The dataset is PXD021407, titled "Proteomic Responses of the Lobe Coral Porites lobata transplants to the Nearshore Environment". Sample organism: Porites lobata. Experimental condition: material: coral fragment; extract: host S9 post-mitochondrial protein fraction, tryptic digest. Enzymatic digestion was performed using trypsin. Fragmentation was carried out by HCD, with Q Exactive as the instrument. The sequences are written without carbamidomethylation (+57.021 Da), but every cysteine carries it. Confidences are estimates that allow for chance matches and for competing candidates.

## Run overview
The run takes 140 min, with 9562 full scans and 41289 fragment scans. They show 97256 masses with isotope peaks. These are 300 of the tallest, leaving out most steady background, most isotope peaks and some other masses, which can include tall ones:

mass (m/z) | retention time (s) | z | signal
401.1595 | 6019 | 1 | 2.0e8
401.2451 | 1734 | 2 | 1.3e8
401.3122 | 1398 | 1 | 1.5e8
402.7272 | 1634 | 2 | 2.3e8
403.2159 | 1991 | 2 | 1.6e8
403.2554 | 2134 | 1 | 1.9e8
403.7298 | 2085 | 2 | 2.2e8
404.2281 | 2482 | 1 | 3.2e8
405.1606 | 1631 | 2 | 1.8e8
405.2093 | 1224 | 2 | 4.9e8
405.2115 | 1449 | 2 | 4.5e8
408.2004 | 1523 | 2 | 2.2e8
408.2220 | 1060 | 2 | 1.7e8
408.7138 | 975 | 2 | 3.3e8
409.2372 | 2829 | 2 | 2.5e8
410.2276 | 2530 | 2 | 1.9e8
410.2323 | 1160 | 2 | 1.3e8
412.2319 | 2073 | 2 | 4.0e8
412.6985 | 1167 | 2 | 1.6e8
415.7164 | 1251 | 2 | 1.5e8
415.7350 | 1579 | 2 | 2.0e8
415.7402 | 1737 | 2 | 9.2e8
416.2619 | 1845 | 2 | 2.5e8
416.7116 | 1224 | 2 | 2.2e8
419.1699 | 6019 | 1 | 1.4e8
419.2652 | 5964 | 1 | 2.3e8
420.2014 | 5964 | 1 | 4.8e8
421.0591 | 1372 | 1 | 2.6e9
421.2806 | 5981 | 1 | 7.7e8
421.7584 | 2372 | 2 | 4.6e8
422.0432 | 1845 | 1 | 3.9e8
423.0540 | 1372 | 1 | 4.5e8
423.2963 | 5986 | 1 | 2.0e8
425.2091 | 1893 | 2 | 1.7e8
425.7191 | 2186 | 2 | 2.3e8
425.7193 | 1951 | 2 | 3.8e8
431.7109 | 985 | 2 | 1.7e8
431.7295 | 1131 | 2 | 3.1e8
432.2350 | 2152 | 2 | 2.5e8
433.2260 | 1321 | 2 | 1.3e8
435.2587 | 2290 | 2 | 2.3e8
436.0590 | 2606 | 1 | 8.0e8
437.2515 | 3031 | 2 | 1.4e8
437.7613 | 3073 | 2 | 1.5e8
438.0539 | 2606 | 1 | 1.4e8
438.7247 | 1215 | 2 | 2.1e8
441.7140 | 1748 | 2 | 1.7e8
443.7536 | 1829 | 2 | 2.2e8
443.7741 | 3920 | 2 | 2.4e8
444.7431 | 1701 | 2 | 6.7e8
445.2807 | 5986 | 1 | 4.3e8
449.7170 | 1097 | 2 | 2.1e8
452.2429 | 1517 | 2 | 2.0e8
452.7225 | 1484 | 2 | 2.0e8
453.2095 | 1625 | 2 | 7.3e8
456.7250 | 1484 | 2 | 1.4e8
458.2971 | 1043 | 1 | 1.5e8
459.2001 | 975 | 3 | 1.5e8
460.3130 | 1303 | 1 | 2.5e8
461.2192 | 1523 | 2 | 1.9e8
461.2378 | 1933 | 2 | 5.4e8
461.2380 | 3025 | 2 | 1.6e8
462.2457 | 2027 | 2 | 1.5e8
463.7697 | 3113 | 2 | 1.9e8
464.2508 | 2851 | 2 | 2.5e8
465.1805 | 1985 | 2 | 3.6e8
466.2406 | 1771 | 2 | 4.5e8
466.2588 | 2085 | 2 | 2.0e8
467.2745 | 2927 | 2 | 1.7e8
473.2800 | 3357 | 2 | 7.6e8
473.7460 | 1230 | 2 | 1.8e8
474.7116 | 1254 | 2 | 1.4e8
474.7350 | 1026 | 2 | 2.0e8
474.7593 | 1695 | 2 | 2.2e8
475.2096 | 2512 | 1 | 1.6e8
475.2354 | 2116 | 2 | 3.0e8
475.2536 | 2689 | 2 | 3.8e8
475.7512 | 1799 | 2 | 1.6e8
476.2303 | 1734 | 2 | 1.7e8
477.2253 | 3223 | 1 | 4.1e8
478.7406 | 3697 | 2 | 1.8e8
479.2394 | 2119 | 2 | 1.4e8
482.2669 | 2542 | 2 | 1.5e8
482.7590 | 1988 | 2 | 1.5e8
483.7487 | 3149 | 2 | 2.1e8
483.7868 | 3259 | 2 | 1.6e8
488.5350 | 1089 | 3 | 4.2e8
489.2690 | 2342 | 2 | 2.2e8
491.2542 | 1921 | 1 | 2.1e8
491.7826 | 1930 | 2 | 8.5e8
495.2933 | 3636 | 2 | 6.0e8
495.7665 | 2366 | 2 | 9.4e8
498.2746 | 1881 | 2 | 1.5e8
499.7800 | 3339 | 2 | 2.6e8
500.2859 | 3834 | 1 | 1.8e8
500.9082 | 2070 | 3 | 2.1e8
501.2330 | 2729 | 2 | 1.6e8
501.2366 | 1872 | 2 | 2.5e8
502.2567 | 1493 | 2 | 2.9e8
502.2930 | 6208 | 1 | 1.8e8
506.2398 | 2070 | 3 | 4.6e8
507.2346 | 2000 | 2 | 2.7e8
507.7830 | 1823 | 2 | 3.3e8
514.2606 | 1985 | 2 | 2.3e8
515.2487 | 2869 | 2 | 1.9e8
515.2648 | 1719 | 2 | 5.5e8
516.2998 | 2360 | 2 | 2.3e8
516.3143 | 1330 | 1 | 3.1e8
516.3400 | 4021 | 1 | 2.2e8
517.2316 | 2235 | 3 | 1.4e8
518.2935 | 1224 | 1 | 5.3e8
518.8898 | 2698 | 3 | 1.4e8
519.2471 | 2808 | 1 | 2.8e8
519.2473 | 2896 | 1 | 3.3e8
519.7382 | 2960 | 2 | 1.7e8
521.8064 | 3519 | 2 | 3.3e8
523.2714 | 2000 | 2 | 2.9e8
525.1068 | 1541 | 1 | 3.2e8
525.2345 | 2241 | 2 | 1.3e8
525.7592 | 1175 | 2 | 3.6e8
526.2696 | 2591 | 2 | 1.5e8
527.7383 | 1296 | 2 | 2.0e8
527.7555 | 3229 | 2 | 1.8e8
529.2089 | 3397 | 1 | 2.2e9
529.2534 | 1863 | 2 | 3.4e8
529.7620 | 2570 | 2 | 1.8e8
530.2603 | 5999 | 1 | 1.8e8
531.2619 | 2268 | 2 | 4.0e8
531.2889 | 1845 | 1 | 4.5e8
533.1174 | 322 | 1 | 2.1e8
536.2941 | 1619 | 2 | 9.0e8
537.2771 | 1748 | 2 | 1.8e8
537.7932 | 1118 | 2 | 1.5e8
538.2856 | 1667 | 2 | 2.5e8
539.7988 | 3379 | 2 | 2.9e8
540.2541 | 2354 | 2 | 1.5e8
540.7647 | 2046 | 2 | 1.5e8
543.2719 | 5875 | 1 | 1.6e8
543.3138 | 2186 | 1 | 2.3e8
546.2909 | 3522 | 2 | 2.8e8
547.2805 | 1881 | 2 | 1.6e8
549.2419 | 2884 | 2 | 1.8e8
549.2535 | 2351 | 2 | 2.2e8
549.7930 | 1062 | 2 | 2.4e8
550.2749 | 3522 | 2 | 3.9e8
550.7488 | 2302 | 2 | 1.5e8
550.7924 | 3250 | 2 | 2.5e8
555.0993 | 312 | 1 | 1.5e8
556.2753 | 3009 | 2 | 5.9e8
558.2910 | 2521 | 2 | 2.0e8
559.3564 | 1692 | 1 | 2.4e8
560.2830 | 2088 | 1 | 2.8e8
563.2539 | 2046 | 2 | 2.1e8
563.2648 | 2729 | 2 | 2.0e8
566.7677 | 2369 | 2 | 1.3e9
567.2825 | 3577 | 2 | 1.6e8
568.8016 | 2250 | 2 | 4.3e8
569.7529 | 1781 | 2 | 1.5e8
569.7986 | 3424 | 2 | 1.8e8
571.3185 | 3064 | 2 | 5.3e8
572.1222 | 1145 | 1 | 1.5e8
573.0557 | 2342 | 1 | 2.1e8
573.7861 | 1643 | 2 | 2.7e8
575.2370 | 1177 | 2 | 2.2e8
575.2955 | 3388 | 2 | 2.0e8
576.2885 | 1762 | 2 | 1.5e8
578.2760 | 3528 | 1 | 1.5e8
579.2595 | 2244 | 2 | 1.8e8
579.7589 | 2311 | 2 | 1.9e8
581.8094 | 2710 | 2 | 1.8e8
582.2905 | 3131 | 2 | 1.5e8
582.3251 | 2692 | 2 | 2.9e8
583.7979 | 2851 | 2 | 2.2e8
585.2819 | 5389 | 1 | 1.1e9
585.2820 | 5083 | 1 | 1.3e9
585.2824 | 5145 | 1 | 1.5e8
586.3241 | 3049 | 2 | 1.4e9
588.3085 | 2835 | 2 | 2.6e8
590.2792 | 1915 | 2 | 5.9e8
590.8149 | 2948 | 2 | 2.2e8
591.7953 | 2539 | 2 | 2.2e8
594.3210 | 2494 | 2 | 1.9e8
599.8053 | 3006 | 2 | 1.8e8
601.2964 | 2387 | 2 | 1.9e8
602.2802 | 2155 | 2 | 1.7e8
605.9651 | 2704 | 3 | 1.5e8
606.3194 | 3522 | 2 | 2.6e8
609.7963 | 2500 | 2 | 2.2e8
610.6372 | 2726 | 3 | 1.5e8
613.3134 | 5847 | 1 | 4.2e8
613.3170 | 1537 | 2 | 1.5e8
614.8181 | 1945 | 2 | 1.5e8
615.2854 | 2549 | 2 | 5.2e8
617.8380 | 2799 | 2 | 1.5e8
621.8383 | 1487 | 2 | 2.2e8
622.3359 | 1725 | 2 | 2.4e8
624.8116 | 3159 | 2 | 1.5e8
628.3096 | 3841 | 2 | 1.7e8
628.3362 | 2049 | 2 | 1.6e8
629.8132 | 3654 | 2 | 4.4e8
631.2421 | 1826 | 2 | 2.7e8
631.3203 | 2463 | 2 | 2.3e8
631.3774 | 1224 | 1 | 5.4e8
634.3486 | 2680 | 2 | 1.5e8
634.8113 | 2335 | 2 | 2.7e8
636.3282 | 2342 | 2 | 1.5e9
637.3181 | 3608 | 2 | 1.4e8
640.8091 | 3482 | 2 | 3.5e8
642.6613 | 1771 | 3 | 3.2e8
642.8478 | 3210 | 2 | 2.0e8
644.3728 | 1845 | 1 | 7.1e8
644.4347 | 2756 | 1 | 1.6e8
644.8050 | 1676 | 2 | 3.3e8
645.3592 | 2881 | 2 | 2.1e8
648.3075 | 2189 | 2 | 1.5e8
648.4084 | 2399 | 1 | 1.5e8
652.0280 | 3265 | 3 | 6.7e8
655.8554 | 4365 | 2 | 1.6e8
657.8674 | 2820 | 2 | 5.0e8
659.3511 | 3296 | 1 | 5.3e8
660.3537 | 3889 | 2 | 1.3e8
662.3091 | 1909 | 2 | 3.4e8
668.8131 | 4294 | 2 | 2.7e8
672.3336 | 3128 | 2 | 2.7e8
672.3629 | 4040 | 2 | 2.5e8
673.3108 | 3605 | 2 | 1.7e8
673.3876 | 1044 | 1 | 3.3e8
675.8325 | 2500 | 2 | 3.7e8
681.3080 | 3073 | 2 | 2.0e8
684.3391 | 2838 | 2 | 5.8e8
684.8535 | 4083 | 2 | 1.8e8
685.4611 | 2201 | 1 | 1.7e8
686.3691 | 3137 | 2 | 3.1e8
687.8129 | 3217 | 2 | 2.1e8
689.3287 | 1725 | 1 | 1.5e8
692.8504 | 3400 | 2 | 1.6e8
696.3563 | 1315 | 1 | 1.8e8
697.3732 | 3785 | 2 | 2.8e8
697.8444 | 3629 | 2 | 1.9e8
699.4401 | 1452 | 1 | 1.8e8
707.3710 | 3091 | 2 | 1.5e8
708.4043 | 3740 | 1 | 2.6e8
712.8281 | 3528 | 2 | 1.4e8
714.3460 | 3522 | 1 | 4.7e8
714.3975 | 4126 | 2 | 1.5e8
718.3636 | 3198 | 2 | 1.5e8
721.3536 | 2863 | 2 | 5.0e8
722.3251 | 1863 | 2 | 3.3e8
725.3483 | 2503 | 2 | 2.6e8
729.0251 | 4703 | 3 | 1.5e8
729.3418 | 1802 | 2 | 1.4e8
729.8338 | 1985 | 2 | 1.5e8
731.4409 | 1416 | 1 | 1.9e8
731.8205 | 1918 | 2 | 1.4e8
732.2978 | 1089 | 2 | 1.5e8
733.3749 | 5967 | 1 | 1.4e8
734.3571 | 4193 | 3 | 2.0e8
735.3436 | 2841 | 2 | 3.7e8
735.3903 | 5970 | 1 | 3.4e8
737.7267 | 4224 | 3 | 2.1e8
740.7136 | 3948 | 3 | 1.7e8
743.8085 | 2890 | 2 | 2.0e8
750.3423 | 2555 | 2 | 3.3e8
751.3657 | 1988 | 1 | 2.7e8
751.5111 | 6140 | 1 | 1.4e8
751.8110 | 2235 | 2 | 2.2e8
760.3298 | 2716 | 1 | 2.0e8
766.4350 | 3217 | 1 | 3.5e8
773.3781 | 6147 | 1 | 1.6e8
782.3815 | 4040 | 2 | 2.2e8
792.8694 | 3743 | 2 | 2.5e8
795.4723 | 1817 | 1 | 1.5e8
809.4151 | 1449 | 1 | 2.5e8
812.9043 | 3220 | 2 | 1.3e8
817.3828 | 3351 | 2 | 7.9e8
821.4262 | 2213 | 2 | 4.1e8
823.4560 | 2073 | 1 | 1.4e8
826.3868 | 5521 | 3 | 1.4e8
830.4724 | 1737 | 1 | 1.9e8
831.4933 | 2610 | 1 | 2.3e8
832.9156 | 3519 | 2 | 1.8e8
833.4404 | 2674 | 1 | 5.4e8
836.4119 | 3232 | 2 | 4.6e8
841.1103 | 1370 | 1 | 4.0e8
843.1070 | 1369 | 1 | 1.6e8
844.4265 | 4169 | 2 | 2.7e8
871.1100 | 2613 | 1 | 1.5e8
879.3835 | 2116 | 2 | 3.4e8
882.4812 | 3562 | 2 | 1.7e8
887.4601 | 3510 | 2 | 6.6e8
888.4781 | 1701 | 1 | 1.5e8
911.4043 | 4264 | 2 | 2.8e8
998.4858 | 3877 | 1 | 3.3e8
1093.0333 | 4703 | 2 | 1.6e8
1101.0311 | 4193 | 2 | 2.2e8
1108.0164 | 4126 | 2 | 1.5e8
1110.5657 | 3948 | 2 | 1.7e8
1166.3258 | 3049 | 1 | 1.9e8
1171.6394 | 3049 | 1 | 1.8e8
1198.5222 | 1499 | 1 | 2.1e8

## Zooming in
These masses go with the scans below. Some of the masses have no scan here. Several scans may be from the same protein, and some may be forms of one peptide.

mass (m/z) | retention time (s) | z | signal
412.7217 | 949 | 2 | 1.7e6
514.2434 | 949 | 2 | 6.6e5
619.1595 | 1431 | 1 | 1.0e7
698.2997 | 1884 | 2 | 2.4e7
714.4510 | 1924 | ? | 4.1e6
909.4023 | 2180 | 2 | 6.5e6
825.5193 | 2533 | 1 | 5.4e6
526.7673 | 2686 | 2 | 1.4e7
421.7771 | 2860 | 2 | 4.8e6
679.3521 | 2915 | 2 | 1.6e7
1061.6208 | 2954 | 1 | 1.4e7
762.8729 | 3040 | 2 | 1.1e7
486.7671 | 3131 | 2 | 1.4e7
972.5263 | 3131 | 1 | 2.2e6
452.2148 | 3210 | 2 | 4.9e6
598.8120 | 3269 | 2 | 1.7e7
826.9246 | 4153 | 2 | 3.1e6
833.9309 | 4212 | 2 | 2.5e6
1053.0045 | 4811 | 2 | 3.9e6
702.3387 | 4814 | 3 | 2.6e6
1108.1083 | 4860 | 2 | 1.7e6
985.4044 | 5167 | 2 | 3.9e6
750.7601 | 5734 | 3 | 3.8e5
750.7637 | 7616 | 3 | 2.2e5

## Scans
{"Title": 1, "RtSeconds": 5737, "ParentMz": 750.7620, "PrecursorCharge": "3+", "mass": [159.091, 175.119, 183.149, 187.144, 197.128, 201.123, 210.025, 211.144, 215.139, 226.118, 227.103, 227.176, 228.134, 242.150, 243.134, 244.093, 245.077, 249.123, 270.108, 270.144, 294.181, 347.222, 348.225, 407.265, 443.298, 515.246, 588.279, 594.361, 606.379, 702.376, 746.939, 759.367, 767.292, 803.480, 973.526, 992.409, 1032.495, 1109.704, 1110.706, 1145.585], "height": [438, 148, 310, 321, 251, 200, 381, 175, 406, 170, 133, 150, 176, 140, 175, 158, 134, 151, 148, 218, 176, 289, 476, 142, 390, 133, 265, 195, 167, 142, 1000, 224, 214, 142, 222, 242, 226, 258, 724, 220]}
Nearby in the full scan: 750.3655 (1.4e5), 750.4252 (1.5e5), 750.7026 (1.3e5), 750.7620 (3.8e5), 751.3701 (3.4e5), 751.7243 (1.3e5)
Marked peaks: 187.144 a2 | 197.128 b2-H2O | 215.139 b2 | 226.118 y4-NH3²⁺ | 594.361 y11²⁺
Peptide candidates: {"ITFQQPFLSPPVILVTPSHK via the M+1 peak": "40%"}
Protein: a variant or close relative of Uncharacterized protein (PLOB_00022039, A0ABN8NMR7), if the peptide is right

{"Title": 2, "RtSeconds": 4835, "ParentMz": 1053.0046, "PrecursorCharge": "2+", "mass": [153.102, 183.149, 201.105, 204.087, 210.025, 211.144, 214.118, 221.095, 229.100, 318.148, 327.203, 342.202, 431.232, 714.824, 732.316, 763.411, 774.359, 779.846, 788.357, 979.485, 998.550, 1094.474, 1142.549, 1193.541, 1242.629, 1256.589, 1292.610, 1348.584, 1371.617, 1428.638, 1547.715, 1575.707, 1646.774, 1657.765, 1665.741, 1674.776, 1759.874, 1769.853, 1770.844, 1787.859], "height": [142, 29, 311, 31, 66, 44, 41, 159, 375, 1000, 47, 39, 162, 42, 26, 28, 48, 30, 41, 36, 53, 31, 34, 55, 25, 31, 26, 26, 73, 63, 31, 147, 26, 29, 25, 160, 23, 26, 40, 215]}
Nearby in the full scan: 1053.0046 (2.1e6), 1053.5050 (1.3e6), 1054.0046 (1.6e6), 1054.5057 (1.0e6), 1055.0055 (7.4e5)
Marked peaks: 342.202 b3 | 1094.474 y9 | 1193.541 y10 | 1292.610 y11
Peptide candidates: {"IDLVDEGAVVDDDLAENFR": "60%"}
Protein: Uncharacterized protein (PLOB_00049773, A0ABN8PZ73), if the peptide is right

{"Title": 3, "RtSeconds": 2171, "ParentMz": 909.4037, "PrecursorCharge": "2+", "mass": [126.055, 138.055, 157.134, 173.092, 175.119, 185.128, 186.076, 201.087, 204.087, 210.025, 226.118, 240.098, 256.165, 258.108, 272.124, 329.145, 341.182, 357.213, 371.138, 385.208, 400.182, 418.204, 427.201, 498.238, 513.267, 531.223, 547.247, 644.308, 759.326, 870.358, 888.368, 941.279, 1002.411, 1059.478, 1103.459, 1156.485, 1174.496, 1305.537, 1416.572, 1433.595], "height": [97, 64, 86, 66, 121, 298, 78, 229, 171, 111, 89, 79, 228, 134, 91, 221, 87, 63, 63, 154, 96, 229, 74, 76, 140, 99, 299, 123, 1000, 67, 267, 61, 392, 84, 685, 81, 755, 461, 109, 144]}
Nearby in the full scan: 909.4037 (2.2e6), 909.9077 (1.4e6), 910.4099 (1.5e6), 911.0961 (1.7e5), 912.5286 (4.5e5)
Marked peaks: 157.134 a2 | 173.092 int(AT) | 175.119 y1 | 185.128 b2 | 201.087 int(AE) | 240.098 int(EQ-H2O) | 256.165 b3 | 258.108 int(EQ) | 272.124 int(AAE) | 329.145 int(AEQ) | 357.213 a4 | 385.208 b4 | 400.182 int(AAEQ) | 418.204 y4 | 513.267 b5 | 547.247 y5 | 644.308 b6 | 759.326 y7 | 870.358 y8-H2O | 888.368 y8 | 1002.411 y9 | 1059.478 b10 | 1103.459 y10 | 1156.485 y11-H2O | 1174.496 y11 | 1305.537 y12 | 1416.572 y13-NH3 | 1433.595 y13
Peptide candidates: {"LAAEQMATNEPDEGGER": "99%"}
Protein: 3-hydroxyacyl-CoA dehydrogenase (PLOB_00042895, A0ABN8N372)

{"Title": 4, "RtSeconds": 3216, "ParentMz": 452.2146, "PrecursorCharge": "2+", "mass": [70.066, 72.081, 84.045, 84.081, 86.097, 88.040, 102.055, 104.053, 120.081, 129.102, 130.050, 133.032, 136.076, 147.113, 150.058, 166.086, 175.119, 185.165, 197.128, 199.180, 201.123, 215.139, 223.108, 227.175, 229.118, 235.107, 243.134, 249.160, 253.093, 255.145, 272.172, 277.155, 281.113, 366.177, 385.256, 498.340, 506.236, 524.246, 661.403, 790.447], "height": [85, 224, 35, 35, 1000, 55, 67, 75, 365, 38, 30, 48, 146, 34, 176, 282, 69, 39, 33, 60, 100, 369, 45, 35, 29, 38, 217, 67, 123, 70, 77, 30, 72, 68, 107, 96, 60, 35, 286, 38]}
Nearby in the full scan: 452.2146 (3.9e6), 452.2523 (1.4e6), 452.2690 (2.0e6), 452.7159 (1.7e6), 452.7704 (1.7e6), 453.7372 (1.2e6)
Marked peaks: 72.081 imm. V | 86.097 imm. L/I | 88.040 a1 | 120.081 imm. F | 166.086 y1 | 201.123 int(TV) | 253.093 b2 | 281.113 y2 | 366.177 b3 | 506.236 b5-H2O | 524.246 b5
Peptide candidates: {"DHLGTVDF": "98%"}
Protein: Myotrophin (PLOB_00001921, A0ABN8Q6Z3)

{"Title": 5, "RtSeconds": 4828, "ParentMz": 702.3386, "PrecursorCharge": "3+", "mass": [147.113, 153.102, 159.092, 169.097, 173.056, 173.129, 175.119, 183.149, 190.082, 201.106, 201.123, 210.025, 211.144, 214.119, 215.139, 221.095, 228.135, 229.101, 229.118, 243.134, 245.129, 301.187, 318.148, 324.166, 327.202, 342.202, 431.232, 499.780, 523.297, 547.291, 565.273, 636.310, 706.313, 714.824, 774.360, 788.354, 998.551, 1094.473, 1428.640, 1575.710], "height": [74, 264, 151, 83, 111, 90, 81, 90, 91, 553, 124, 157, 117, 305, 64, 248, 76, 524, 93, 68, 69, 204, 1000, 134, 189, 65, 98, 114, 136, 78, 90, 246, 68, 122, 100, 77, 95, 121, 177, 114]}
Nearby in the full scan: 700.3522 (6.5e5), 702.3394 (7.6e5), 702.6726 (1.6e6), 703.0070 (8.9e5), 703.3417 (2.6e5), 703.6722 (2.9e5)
Marked peaks: 175.119 y1 | 201.123 a2 | 229.118 b2 | 342.202 b3 | 565.273 y4 | 636.310 y5 | 1094.473 y9
Peptide candidates: {"IDLVDEGAVVDDDLAENFR": "90%"}
Protein: Uncharacterized protein (PLOB_00049773, A0ABN8PZ73)

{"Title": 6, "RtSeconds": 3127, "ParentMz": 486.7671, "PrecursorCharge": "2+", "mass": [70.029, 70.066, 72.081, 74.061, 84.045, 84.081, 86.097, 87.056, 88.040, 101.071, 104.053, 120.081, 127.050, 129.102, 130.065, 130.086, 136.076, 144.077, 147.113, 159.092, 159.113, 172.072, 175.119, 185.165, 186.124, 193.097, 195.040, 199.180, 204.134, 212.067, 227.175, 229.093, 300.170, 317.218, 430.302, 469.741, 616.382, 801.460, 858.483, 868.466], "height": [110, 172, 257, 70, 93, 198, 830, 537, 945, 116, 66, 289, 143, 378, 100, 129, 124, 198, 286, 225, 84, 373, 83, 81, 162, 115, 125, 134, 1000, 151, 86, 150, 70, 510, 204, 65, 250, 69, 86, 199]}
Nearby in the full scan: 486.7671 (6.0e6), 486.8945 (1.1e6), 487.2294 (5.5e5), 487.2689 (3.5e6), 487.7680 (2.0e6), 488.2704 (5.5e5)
Marked peaks: 84.045 imm. Q-NH3 | 84.081 imm. K-NH3 | 86.097 imm. L/I | 87.056 a1 | 101.071 imm. Q | 129.102 y1-H2O | 130.086 y1-NH3 | 144.077 a2 | 147.113 y1 | 159.092 imm. W | 172.072 b2 | 186.124 y2-H2O | 199.180 int(LL-CO) | 204.134 y2 | 212.067 b3-NH3 | 227.175 int(LL) | 229.093 b3 | 300.170 int(WL) | 317.218 y3 | 430.302 y4 | 616.382 y5 | 801.460 y7 | 858.483 y8
Peptide candidates: {"NGGQWLLGK": "99%"}
Protein: Fumarylacetoacetase-like C-terminal domain-containing protein (PLOB_00030494, A0ABN8NVJ8)

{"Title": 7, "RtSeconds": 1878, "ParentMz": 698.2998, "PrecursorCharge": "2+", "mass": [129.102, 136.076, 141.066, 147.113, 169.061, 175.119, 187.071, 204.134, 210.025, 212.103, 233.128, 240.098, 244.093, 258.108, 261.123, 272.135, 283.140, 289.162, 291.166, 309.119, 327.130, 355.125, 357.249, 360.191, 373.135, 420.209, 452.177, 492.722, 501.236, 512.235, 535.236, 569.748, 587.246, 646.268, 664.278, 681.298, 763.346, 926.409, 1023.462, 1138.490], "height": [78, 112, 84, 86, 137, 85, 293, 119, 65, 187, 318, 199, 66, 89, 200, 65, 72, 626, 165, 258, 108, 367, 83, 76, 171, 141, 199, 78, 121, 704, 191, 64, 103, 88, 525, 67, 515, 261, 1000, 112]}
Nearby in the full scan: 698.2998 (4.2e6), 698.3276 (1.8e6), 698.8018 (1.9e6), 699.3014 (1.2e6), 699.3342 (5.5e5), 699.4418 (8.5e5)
Marked peaks: 129.102 y1-H2O | 136.076 imm. Y | 147.113 y1 | 169.061 b2-H2O | 187.071 b2 | 204.134 y2 | 233.128 int(PY-CO) | 240.098 b3-H2O | 244.093 int(GAD) | 258.108 b3 | 261.123 int(PY) | 291.166 y3 | 355.125 b4-H2O | 360.191 int(PYV) | 373.135 b4 | 420.209 y4 | 452.177 b5-H2O | 512.235 y9²⁺ | 535.236 y5 | 569.748 y10²⁺ | 646.268 y6-H2O | 664.278 y6 | 763.346 y7 | 926.409 y8 | 1023.462 y9 | 1138.490 y10
Peptide candidates: {"EGADPYVEDESGK": "99%"}
Protein: Myotrophin (PLOB_00001921, A0ABN8Q6Z3)

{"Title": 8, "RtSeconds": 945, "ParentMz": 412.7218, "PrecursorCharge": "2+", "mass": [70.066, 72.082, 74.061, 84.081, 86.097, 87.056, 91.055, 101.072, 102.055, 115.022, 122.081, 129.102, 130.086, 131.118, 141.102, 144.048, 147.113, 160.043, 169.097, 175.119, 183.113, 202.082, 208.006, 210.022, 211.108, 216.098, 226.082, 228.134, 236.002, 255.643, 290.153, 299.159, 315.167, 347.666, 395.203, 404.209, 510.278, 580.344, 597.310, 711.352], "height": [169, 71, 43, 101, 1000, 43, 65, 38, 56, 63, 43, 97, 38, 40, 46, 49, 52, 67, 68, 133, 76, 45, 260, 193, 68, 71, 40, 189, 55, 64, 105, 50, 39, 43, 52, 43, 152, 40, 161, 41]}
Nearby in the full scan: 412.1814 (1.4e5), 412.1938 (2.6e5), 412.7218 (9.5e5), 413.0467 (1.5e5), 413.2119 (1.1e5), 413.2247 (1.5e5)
Marked peaks: 70.066 imm. P | 74.061 imm. T | 86.097 imm. L/I | 87.056 imm. N | 175.119 y1 | 202.082 int(NS) | 211.108 b2-NH3 | 228.134 b2 | 255.643 y4²⁺ | 290.153 y5-H2O²⁺ | 299.159 y5²⁺ | 315.167 b3 | 347.666 y6-NH3²⁺ | 404.209 precursor-NH3²⁺ | 510.278 y4 | 597.310 y5 | 711.352 y6
Peptide candidates: {"LNSTPHR": "55%"}
Protein: RNA demethylase ALKBH5 (PLOB_00035434, A0ABN8MV75), if the peptide is right

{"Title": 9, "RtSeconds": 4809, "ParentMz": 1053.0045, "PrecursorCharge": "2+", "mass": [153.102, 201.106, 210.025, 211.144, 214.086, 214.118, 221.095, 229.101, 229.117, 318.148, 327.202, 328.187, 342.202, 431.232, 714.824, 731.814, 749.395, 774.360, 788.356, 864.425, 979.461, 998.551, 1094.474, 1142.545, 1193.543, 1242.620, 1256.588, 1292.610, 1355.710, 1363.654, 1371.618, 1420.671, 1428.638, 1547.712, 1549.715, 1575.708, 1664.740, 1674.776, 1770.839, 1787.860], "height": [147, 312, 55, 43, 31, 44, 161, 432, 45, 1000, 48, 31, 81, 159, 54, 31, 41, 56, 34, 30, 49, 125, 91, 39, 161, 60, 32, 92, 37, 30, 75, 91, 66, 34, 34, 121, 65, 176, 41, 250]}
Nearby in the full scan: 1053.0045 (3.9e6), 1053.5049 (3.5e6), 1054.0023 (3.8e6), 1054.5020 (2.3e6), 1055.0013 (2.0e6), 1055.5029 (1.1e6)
Same neutral mass as scan 5, in a different charge state and at about the same time. The peaks in common include that scan's b2, b3 and y9.
Marked peaks: 229.117 b2 | 342.202 b3 | 749.395 y6 | 864.425 y7 | 1094.474 y9 | 1193.543 y10 | 1292.610 y11 | 1363.654 y12 | 1420.671 y13 | 1549.715 y14 | 1664.740 y15
Peptide candidates: {"IDLVDEGAVVDDDLAENFR": "99%"}
Protein: Uncharacterized protein (PLOB_00049773, A0ABN8PZ73)

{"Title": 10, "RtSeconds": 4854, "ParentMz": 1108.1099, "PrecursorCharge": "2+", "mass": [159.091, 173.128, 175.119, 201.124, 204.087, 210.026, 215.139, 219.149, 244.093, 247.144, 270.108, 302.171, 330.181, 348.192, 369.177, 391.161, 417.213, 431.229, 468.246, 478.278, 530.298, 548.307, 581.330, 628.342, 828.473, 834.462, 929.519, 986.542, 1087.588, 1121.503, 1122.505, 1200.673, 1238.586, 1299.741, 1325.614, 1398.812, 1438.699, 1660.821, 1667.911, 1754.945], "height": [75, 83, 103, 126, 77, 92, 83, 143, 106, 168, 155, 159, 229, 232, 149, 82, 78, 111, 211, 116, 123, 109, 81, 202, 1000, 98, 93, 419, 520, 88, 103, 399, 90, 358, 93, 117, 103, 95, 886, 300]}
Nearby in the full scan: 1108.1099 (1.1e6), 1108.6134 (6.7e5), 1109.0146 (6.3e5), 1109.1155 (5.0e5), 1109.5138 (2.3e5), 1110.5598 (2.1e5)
Marked peaks: 173.128 int(VT-CO) | 175.119 y1 | 201.124 int(VT) | 215.139 int(TL) | 219.149 a2 | 247.144 b2 | 270.108 int(PGD) | 302.171 int(TLS) | 330.181 b3-H2O | 348.192 b3 | 369.177 int(PGDV) | 468.246 int(PGDVV) | 478.278 y4 | 530.298 b5-H2O | 548.307 b5 | 581.330 int(PGDVVI) | 828.473 y8 | 834.462 y17²⁺ | 929.519 y9 | 986.542 y10 | 1087.588 y11 | 1200.673 y12 | 1299.741 y13 | 1398.812 y14 | 1667.911 y17 | 1754.945 y18
Peptide candidates: {"FVTLSPGDVVITGTPPGVGVFR": "99%"}
Protein: Fumarylacetoacetase-like C-terminal domain-containing protein (PLOB_00030494, A0ABN8NVJ8)

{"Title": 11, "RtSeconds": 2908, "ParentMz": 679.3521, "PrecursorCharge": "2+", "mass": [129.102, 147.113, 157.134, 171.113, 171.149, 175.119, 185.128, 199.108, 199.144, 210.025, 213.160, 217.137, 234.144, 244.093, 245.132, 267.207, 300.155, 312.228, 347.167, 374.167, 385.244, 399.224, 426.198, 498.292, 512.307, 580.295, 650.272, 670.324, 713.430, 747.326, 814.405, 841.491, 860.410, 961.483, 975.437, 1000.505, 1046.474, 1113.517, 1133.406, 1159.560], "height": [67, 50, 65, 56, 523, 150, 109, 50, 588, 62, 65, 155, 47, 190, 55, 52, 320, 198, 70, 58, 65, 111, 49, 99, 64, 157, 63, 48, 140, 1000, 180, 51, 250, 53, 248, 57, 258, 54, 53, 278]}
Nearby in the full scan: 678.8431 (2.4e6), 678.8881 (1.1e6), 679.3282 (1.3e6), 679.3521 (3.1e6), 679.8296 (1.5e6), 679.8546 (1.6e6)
Marked peaks: no assignments
Peptide candidates: unknown

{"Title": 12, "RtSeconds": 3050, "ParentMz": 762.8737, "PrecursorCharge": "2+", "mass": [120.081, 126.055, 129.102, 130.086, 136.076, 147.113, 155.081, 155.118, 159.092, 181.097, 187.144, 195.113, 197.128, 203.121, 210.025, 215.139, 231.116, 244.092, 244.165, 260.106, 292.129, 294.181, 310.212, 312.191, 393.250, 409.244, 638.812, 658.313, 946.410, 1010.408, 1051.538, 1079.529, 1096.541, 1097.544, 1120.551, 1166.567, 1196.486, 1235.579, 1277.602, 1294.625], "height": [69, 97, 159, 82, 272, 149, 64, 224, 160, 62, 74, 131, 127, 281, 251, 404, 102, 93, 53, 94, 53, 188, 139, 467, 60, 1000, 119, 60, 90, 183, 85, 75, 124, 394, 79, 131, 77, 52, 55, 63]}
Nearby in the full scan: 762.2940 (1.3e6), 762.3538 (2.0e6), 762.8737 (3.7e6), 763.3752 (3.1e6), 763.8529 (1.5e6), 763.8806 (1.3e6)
Marked peaks: 120.081 imm. F | 129.102 y1-H2O | 130.086 y1-NH3 | 147.113 y1 | 203.121 a2 | 231.116 b2 | 294.181 y2 | 393.250 y3 | 638.812 y11-H2O²⁺ | 1051.538 y9 | 1166.567 y10 | 1277.602 y11-NH3 | 1294.625 y11
Peptide candidates: {"VMQDSNTENLVFK": "99%"}
Protein: a variant or close relative of Fumarylacetoacetase-like C-terminal domain-containing protein (PLOB_00030494, A0ABN8NVJ8)

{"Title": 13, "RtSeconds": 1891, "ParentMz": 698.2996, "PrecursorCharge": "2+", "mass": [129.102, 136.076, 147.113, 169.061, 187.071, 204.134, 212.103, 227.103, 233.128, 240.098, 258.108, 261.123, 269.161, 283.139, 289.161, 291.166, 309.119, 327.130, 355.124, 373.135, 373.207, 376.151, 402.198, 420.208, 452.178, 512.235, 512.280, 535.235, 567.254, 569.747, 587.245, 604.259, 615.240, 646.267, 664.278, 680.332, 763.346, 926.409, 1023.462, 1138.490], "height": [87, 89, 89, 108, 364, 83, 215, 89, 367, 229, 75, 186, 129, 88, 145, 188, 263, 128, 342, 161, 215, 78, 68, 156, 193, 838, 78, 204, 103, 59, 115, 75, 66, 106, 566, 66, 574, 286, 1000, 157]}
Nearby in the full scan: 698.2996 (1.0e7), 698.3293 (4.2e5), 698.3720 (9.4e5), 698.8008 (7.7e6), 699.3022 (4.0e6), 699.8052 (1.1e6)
Same precursor as scan 7 and at about the same time. The peaks in common include scan 7's y5, y6, y7, y8, y9, y9²⁺, y10 and y10²⁺.
Marked peaks: 129.102 y1-H2O | 136.076 imm. Y | 147.113 y1 | 169.061 b2-H2O | 187.071 b2 | 204.134 y2 | 233.128 int(PY-CO) | 240.098 b3-H2O | 258.108 b3 | 261.123 int(PY) | 291.166 y3 | 355.124 b4-H2O | 373.135 b4 | 376.151 int(DPY) | 402.198 y4-H2O | 420.208 y4 | 452.178 b5-H2O | 512.235 y9²⁺ | 535.235 y5 | 569.747 y10²⁺ | 604.259 int(PYVED) | 615.240 b6-H2O | 646.267 y6-H2O | 664.278 y6 | 763.346 y7 | 926.409 y8 | 1023.462 y9 | 1138.490 y10
Peptide candidates: {"EGADPYVEDESGK": "99%"}
Protein: Myotrophin (PLOB_00001921, A0ABN8Q6Z3)

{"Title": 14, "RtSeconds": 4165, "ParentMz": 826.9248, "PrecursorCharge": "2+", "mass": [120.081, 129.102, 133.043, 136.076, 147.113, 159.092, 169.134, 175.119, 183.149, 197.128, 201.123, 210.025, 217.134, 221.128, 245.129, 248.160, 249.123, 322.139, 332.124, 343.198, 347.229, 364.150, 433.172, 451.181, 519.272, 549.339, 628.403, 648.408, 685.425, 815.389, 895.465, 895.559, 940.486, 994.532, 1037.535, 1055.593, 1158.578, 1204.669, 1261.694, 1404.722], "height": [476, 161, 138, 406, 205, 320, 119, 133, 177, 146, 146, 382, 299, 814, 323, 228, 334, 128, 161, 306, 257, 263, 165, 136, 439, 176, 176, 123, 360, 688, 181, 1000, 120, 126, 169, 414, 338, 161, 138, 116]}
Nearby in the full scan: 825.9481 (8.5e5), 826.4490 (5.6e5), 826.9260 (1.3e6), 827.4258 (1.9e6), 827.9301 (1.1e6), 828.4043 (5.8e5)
Marked peaks: 120.081 imm. F | 129.102 y1-H2O | 133.043 imm. C(cam) | 147.113 y1 | 201.123 int(VT) | 221.128 a2 | 248.160 y2 | 249.123 b2 | 347.229 y3 | 364.150 b3 | 433.172 b4-H2O | 451.181 b4 | 549.339 int(PLGPAI) | 628.403 y6 | 685.425 y7 | 895.559 y9 | 1055.593 y10 | 1404.722 y13
Peptide candidates: {"TFDSFCPLGPAIVTK": "99%"}
Protein: Fumarylacetoacetase-like C-terminal domain-containing protein (PLOB_00030494, A0ABN8NVJ8)

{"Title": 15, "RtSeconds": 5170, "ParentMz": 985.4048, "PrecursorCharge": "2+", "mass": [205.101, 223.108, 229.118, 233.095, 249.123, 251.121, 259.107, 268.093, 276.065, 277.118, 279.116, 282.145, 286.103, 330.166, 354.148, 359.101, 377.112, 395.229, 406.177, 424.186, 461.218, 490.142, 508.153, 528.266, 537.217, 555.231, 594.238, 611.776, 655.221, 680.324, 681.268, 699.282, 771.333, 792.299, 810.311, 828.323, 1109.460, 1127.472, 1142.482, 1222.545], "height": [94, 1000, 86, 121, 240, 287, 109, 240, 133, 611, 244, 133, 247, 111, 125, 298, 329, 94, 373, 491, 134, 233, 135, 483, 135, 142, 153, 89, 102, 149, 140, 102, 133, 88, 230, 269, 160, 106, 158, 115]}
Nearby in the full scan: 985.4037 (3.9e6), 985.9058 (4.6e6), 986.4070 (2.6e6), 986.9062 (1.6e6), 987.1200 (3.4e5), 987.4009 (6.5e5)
Marked peaks: no assignments
Peptide candidates: not identified

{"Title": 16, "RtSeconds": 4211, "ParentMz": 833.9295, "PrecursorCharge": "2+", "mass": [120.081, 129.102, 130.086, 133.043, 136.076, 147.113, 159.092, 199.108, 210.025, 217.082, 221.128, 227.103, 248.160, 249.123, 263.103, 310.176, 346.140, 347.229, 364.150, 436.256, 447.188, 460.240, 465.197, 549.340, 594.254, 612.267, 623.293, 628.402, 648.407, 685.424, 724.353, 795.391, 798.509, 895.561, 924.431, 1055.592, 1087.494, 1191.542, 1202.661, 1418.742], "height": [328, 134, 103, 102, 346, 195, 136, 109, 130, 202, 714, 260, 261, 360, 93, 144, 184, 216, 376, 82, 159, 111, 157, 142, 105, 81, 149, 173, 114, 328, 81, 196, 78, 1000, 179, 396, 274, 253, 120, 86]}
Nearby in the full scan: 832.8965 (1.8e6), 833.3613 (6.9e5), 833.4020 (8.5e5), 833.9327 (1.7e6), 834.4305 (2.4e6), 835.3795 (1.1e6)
Marked peaks: no assignments
Peptide candidates: not identified

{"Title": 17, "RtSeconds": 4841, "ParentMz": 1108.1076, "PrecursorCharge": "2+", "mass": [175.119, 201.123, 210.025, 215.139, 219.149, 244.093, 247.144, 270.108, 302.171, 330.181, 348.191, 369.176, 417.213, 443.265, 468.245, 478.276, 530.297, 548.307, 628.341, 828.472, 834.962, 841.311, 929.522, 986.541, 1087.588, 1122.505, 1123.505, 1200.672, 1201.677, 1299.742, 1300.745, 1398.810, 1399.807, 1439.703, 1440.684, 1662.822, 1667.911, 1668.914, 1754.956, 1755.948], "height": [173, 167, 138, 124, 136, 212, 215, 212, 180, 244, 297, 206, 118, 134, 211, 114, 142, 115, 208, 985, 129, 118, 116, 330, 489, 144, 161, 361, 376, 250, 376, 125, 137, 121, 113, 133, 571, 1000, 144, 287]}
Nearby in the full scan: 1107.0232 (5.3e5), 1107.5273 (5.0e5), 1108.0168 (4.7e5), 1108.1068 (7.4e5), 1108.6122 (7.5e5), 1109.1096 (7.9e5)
Same precursor as scan 10 and at about the same time. Shared peaks include that scan's y9, y10, y11, y12, y13, y14, y17 and y18.
Marked peaks: 175.119 y1 | 201.123 int(VT) | 215.139 int(TL) | 219.149 a2 | 247.144 b2 | 270.108 int(PGD) | 302.171 int(TLS) | 330.181 b3-H2O | 348.191 b3 | 369.176 int(PGDV) | 443.265 b4-H2O | 468.245 int(PGDVV) | 478.276 y4 | 530.297 b5-H2O | 548.307 b5 | 828.472 y8 | 929.522 y9 | 986.541 y10 | 1087.588 y11 | 1200.672 y12 | 1201.677 y12 iso1 | 1299.742 y13 | 1300.745 y13 iso1 | 1398.810 y14 | 1399.807 y14 iso1 | 1667.911 y17 | 1668.914 y17 iso1 | 1754.956 y18 | 1755.948 y18 iso1
Peptide candidates: {"FVTLSPGDVVITGTPPGVGVFR": "99%"}
Protein: Fumarylacetoacetase-like C-terminal domain-containing protein (PLOB_00030494, A0ABN8NVJ8)

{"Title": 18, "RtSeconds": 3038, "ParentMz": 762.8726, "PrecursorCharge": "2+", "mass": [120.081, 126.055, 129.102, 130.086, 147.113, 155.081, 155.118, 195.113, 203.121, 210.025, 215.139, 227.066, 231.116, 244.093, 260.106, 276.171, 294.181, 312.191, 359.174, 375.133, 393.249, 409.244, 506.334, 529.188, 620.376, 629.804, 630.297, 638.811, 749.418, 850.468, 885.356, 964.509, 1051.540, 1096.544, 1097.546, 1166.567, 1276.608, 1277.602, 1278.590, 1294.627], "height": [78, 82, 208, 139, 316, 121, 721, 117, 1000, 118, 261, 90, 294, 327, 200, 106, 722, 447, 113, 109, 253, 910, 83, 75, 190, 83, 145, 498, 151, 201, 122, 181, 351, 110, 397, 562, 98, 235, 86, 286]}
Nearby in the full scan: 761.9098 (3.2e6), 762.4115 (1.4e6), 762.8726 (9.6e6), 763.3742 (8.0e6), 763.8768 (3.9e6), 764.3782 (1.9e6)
Same precursor as scan 12 and at about the same time. Shared peaks include scan 12's b2, y1, y2, y3, y9, y10 and y11.
Marked peaks: 120.081 imm. F | 129.102 y1-H2O | 130.086 y1-NH3 | 147.113 y1 | 203.121 a2 | 231.116 b2 | 244.093 int(QD) | 260.106 int(MQ) | 276.171 y2-H2O | 294.181 y2 | 359.174 b3 | 375.133 int(MQD) | 393.249 y3 | 506.334 y4 | 620.376 y5 | 638.811 y11-H2O²⁺ | 749.418 y6 | 850.468 y7 | 964.509 y8 | 1051.540 y9 | 1166.567 y10 | 1276.608 y11-H2O | 1277.602 y11-NH3 | 1294.627 y11
Peptide candidates: {"VMQDSNTENLVFK": "99%"}
Protein: a variant or close relative of Fumarylacetoacetase-like C-terminal domain-containing protein (PLOB_00030494, A0ABN8NVJ8)

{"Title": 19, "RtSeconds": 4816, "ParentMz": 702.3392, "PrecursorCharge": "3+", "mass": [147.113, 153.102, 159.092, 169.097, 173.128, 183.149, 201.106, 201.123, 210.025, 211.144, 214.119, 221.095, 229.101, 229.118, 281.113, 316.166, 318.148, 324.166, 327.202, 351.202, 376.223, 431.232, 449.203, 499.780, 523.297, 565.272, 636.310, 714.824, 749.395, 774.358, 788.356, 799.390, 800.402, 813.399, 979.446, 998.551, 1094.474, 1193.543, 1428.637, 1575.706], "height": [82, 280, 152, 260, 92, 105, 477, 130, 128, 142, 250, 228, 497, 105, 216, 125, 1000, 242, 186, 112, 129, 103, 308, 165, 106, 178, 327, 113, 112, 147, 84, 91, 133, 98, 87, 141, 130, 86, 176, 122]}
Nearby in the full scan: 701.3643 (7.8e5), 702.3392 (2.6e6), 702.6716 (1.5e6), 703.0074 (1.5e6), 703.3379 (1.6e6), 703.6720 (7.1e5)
Same neutral mass as scan 9, at another charge and at about the same time. The peaks in common include scan 9's b2, y6, y9 and y10.
Marked peaks: 201.123 a2 | 229.118 b2 | 565.272 y4 | 636.310 y5 | 749.395 y6 | 813.399 b8 | 979.446 y8 | 1094.474 y9 | 1193.543 y10
Peptide candidates: {"IDLVDEGAVVDDDLAENFR": "90%"}
Protein: Uncharacterized protein (PLOB_00049773, A0ABN8PZ73)

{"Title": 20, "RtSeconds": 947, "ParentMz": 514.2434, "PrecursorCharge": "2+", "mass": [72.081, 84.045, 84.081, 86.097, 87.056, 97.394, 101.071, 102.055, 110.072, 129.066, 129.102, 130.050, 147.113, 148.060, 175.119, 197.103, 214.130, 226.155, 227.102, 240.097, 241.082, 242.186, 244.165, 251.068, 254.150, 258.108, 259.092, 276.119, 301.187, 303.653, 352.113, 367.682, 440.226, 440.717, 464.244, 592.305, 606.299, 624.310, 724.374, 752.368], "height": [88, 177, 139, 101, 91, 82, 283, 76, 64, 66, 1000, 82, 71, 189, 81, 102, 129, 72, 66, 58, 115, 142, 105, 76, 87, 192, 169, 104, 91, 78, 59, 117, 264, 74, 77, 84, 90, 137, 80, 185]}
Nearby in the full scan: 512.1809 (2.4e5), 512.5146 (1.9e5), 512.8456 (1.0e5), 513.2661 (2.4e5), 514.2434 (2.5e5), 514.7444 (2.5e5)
Marked peaks: 84.045 imm. E-H2O | 101.071 imm. Q | 102.055 imm. E | 130.050 y1-H2O | 148.060 y1 | 197.103 b2-NH3 | 214.130 b2 | 258.108 y2-H2O | 259.092 y2-NH3 | 276.119 y2 | 303.653 b6-H2O²⁺ | 367.682 b7-H2O²⁺ | 440.226 b4 | 440.717 b8²⁺ | 606.299 b6-H2O | 624.310 b6 | 724.374 a7 | 752.368 b7
Peptide candidates: {"GRPEPSQQE": "99%"}
Protein: 3-hydroxyacyl-CoA dehydrogenase (PLOB_00042895, A0ABN8N372)

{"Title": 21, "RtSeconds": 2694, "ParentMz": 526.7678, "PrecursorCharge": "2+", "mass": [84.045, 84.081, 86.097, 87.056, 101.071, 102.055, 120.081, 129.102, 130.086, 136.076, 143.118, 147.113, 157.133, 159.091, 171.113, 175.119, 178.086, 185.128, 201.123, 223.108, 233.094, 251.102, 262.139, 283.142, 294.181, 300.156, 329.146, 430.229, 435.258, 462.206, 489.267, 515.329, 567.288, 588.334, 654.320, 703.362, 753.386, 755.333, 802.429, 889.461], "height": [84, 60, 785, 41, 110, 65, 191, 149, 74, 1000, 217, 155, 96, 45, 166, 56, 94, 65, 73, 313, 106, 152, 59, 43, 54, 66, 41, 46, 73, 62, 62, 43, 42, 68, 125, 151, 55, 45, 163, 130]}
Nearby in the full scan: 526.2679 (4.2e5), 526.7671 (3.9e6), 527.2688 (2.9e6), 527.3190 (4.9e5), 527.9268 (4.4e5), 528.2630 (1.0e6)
Marked peaks: 84.081 imm. K-NH3 | 86.097 imm. L/I | 87.056 imm. N | 129.102 y1-H2O | 130.086 y1-NH3 | 136.076 imm. Y | 147.113 y1 | 223.108 a2 | 233.094 b2-H2O | 251.102 b2 | 262.139 y2 | 329.146 int(DVN) | 489.267 y4 | 588.334 y5 | 703.362 y6 | 802.429 y7 | 889.461 y8
Peptide candidates: {"YSVDVNLDK": "99%"}
Protein: 60S ribosomal protein L27 (PLOB_00041217, A0ABN8PBQ8)

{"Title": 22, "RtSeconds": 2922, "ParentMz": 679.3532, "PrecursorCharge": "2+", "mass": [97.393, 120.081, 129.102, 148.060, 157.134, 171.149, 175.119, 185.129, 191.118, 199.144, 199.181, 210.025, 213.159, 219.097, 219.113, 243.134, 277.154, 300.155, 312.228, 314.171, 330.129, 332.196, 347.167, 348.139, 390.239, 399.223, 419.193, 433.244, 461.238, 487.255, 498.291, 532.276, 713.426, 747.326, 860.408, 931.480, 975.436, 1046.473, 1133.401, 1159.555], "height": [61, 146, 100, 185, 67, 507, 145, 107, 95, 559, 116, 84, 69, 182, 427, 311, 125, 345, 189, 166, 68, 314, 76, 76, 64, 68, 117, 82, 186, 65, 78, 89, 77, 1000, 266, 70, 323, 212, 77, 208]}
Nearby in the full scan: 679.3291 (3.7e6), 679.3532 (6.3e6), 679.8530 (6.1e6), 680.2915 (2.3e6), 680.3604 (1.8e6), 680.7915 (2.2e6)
Marked peaks: no assignments
Peptide candidates: no peptide assigned

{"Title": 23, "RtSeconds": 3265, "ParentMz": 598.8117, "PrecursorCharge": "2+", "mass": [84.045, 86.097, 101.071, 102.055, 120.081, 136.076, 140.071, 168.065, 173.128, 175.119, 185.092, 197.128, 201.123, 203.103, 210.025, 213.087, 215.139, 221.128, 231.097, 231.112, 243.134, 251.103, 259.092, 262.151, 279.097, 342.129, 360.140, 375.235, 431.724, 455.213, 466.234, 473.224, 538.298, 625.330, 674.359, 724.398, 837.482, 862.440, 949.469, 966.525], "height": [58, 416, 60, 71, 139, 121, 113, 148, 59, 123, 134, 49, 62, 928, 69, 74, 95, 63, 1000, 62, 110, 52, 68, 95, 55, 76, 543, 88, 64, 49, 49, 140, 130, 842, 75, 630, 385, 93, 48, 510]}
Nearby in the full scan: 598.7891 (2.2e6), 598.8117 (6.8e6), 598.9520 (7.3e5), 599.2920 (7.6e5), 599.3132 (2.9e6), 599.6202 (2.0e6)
Marked peaks: 84.045 imm. E-H2O | 86.097 imm. L/I | 102.055 imm. E | 136.076 imm. Y | 173.128 int(IS-CO) | 175.119 y1 | 201.123 int(IS) | 203.103 a2 | 213.087 b2-H2O | 215.139 int(EL-CO) | 231.097 b2 | 243.134 int(EL) | 251.103 int(SY) | 259.092 int(EE) | 262.151 y2 | 342.129 b3-H2O | 360.140 b3 | 375.235 y3 | 455.213 b4-H2O | 473.224 b4 | 538.298 y4 | 625.330 y5 | 724.398 y6 | 837.482 y7 | 966.525 y8
Peptide candidates: {"TEELVSYISR": "99%"}
Protein: Fumarylacetoacetase-like C-terminal domain-containing protein (PLOB_00030494, A0ABN8NVJ8)

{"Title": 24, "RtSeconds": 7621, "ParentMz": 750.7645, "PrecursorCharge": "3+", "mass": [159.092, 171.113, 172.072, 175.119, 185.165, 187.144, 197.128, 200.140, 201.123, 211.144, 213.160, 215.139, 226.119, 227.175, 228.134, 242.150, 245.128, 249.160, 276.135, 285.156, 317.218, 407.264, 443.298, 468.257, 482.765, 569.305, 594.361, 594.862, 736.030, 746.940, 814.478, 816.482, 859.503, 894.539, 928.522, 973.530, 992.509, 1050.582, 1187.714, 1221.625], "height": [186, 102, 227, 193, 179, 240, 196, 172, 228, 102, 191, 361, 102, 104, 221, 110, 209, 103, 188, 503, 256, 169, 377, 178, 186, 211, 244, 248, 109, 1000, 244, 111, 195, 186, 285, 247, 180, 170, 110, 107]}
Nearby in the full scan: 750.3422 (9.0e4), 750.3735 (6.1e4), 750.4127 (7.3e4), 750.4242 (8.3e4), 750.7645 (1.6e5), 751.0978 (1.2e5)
Marked peaks: 187.144 a2 | 197.128 b2-H2O | 215.139 b2 | 226.119 y4-NH3²⁺ | 285.156 y5²⁺ | 407.264 int(PPVI) | 468.257 y4 | 569.305 y5 | 594.361 y11²⁺ | 594.862 y11²⁺ iso1 | 816.482 y15²⁺ | 894.539 y8 | 1187.714 y11
Peptide candidates: {"ITFQQPFLSPPVILVTPSHK via the M+1 peak": "90%"}
Protein: a variant or close relative of Uncharacterized protein (PLOB_00022039, A0ABN8NMR7)

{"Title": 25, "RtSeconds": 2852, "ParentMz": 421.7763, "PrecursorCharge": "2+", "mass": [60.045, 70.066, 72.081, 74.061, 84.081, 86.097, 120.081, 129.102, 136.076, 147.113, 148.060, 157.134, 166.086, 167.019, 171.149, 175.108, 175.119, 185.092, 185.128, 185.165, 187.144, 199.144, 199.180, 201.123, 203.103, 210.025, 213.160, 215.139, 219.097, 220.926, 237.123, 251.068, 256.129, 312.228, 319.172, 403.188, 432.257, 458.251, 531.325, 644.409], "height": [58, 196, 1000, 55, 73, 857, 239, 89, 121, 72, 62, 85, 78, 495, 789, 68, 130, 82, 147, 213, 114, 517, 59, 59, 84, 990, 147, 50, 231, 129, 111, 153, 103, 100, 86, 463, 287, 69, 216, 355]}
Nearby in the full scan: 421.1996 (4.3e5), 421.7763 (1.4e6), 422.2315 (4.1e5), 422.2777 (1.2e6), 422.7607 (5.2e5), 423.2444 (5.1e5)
Marked peaks: 60.045 imm. S | 72.081 imm. V | 86.097 imm. L/I | 171.149 a2 | 175.119 y1 | 185.165 int(VL-CO) | 199.144 b2 | 201.123 int(LS) | 213.160 int(VL) | 312.228 b3 | 319.172 y3 | 432.257 y4 | 531.325 y5 | 644.409 y6
Peptide candidates: {"VVLVLSGR": "99%"}
Protein: 60S ribosomal protein L27 (PLOB_00041217, A0ABN8PBQ8)

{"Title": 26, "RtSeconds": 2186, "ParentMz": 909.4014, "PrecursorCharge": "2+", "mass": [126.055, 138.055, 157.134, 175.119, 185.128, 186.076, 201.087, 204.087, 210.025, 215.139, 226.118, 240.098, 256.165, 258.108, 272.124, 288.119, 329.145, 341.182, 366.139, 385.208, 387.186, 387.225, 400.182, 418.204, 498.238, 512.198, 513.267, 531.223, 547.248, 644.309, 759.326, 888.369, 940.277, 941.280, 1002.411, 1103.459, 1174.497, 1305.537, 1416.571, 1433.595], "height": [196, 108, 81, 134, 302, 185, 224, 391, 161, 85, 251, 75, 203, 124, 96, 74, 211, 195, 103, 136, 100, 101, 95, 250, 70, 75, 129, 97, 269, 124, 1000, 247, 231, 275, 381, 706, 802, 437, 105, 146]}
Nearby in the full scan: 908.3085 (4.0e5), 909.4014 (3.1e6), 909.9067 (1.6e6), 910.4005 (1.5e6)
The same precursor as scan 3 and at about the same time. Shared peaks include that scan's y5, y7, y8, y9, y10, y11, y12 and y13.
Marked peaks: 157.134 a2 | 175.119 y1 | 185.128 b2 | 201.087 int(AE) | 240.098 int(EQ-H2O) | 256.165 b3 | 258.108 int(EQ) | 272.124 int(AAE) | 329.145 int(AEQ) | 385.208 b4 | 400.182 int(AAEQ) | 418.204 y4 | 513.267 b5 | 547.248 y5 | 644.309 b6 | 759.326 y7 | 888.369 y8 | 1002.411 y9 | 1103.459 y10 | 1174.497 y11 | 1305.537 y12 | 1416.571 y13-NH3 | 1433.595 y13
Peptide candidates: {"LAAEQMATNEPDEGGER": "99%"}
Protein: 3-hydroxyacyl-CoA dehydrogenase (PLOB_00042895, A0ABN8N372)

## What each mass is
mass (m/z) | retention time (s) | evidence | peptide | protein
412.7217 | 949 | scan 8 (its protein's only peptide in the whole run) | LNSTPHR (uncertain) | RNA demethylase ALKBH5 (A0ABN8MV75), if the peptide is right (rests on one peptide)
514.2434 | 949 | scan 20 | GRPEPSQQE | 3-hydroxyacyl-CoA dehydrogenase (A0ABN8N372)
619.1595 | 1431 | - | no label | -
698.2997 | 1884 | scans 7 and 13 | EGADPYVEDESGK | Myotrophin (A0ABN8Q6Z3)
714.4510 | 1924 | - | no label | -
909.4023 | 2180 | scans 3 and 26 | LAAEQMATNEPDEGGER | 3-hydroxyacyl-CoA dehydrogenase (A0ABN8N372)
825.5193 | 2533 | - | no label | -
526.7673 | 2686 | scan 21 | YSVDVNLDK | 60S ribosomal protein L27 (A0ABN8PBQ8)
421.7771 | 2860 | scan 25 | VVLVLSGR | 60S ribosomal protein L27 (A0ABN8PBQ8)
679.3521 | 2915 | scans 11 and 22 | no label | -
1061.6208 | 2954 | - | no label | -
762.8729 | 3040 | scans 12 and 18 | VMQDSNTENLVFK | a variant or close relative of Fumarylacetoacetase-like C-terminal domain-containing protein (A0ABN8NVJ8)
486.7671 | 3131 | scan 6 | NGGQWLLGK | Fumarylacetoacetase-like C-terminal domain-containing protein (A0ABN8NVJ8)
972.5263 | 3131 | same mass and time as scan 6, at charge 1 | NGGQWLLGK | Fumarylacetoacetase-like C-terminal domain-containing protein (A0ABN8NVJ8)
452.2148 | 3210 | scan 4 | DHLGTVDF | Myotrophin (A0ABN8Q6Z3)
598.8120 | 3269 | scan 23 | TEELVSYISR | Fumarylacetoacetase-like C-terminal domain-containing protein (A0ABN8NVJ8)
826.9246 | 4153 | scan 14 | TFDSFCPLGPAIVTK | Fumarylacetoacetase-like C-terminal domain-containing protein (A0ABN8NVJ8)
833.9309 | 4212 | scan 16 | no label | -
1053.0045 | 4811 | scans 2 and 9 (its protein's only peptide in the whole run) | IDLVDEGAVVDDDLAENFR | Uncharacterized protein (A0ABN8PZ73) (rests on one peptide)
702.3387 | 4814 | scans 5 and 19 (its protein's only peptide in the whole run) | IDLVDEGAVVDDDLAENFR | Uncharacterized protein (A0ABN8PZ73) (rests on one peptide)
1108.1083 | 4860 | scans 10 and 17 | FVTLSPGDVVITGTPPGVGVFR | Fumarylacetoacetase-like C-terminal domain-containing protein (A0ABN8NVJ8)
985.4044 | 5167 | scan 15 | no label | -
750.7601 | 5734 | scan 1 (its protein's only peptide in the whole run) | ITFQQPFLSPPVILVTPSHK via the M+1 peak (only a guess) | a variant or close relative of Uncharacterized protein (A0ABN8NMR7), if the peptide is right (rests on one peptide)
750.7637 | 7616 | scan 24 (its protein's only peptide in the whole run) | ITFQQPFLSPPVILVTPSHK via the M+1 peak | a variant or close relative of Uncharacterized protein (A0ABN8NMR7) (rests on one peptide)

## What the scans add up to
- Scans 3, 20 and 26: 2 peptides of 3-hydroxyacyl-CoA dehydrogenase (PLOB_00042895, A0ABN8N372). These scans cover residues 169-185 and 247-255 of its 300 residues.
- Scans 4, 7 and 13: 2 peptides of Myotrophin (PLOB_00001921, A0ABN8Q6Z3). These scans cover residues 81-88 and 92-104 of its 128 residues.
- Scans 6, 10, 12, 14, 17, 18 and 23: 5 peptides of Fumarylacetoacetase-like C-terminal domain-containing protein (PLOB_00030494, A0ABN8NVJ8) or of its close relatives.
- Scans 21 and 25: 2 peptides of 60S ribosomal protein L27 (PLOB_00041217, A0ABN8PBQ8). These scans cover residues 10-17 and 85-93 of its 136 residues.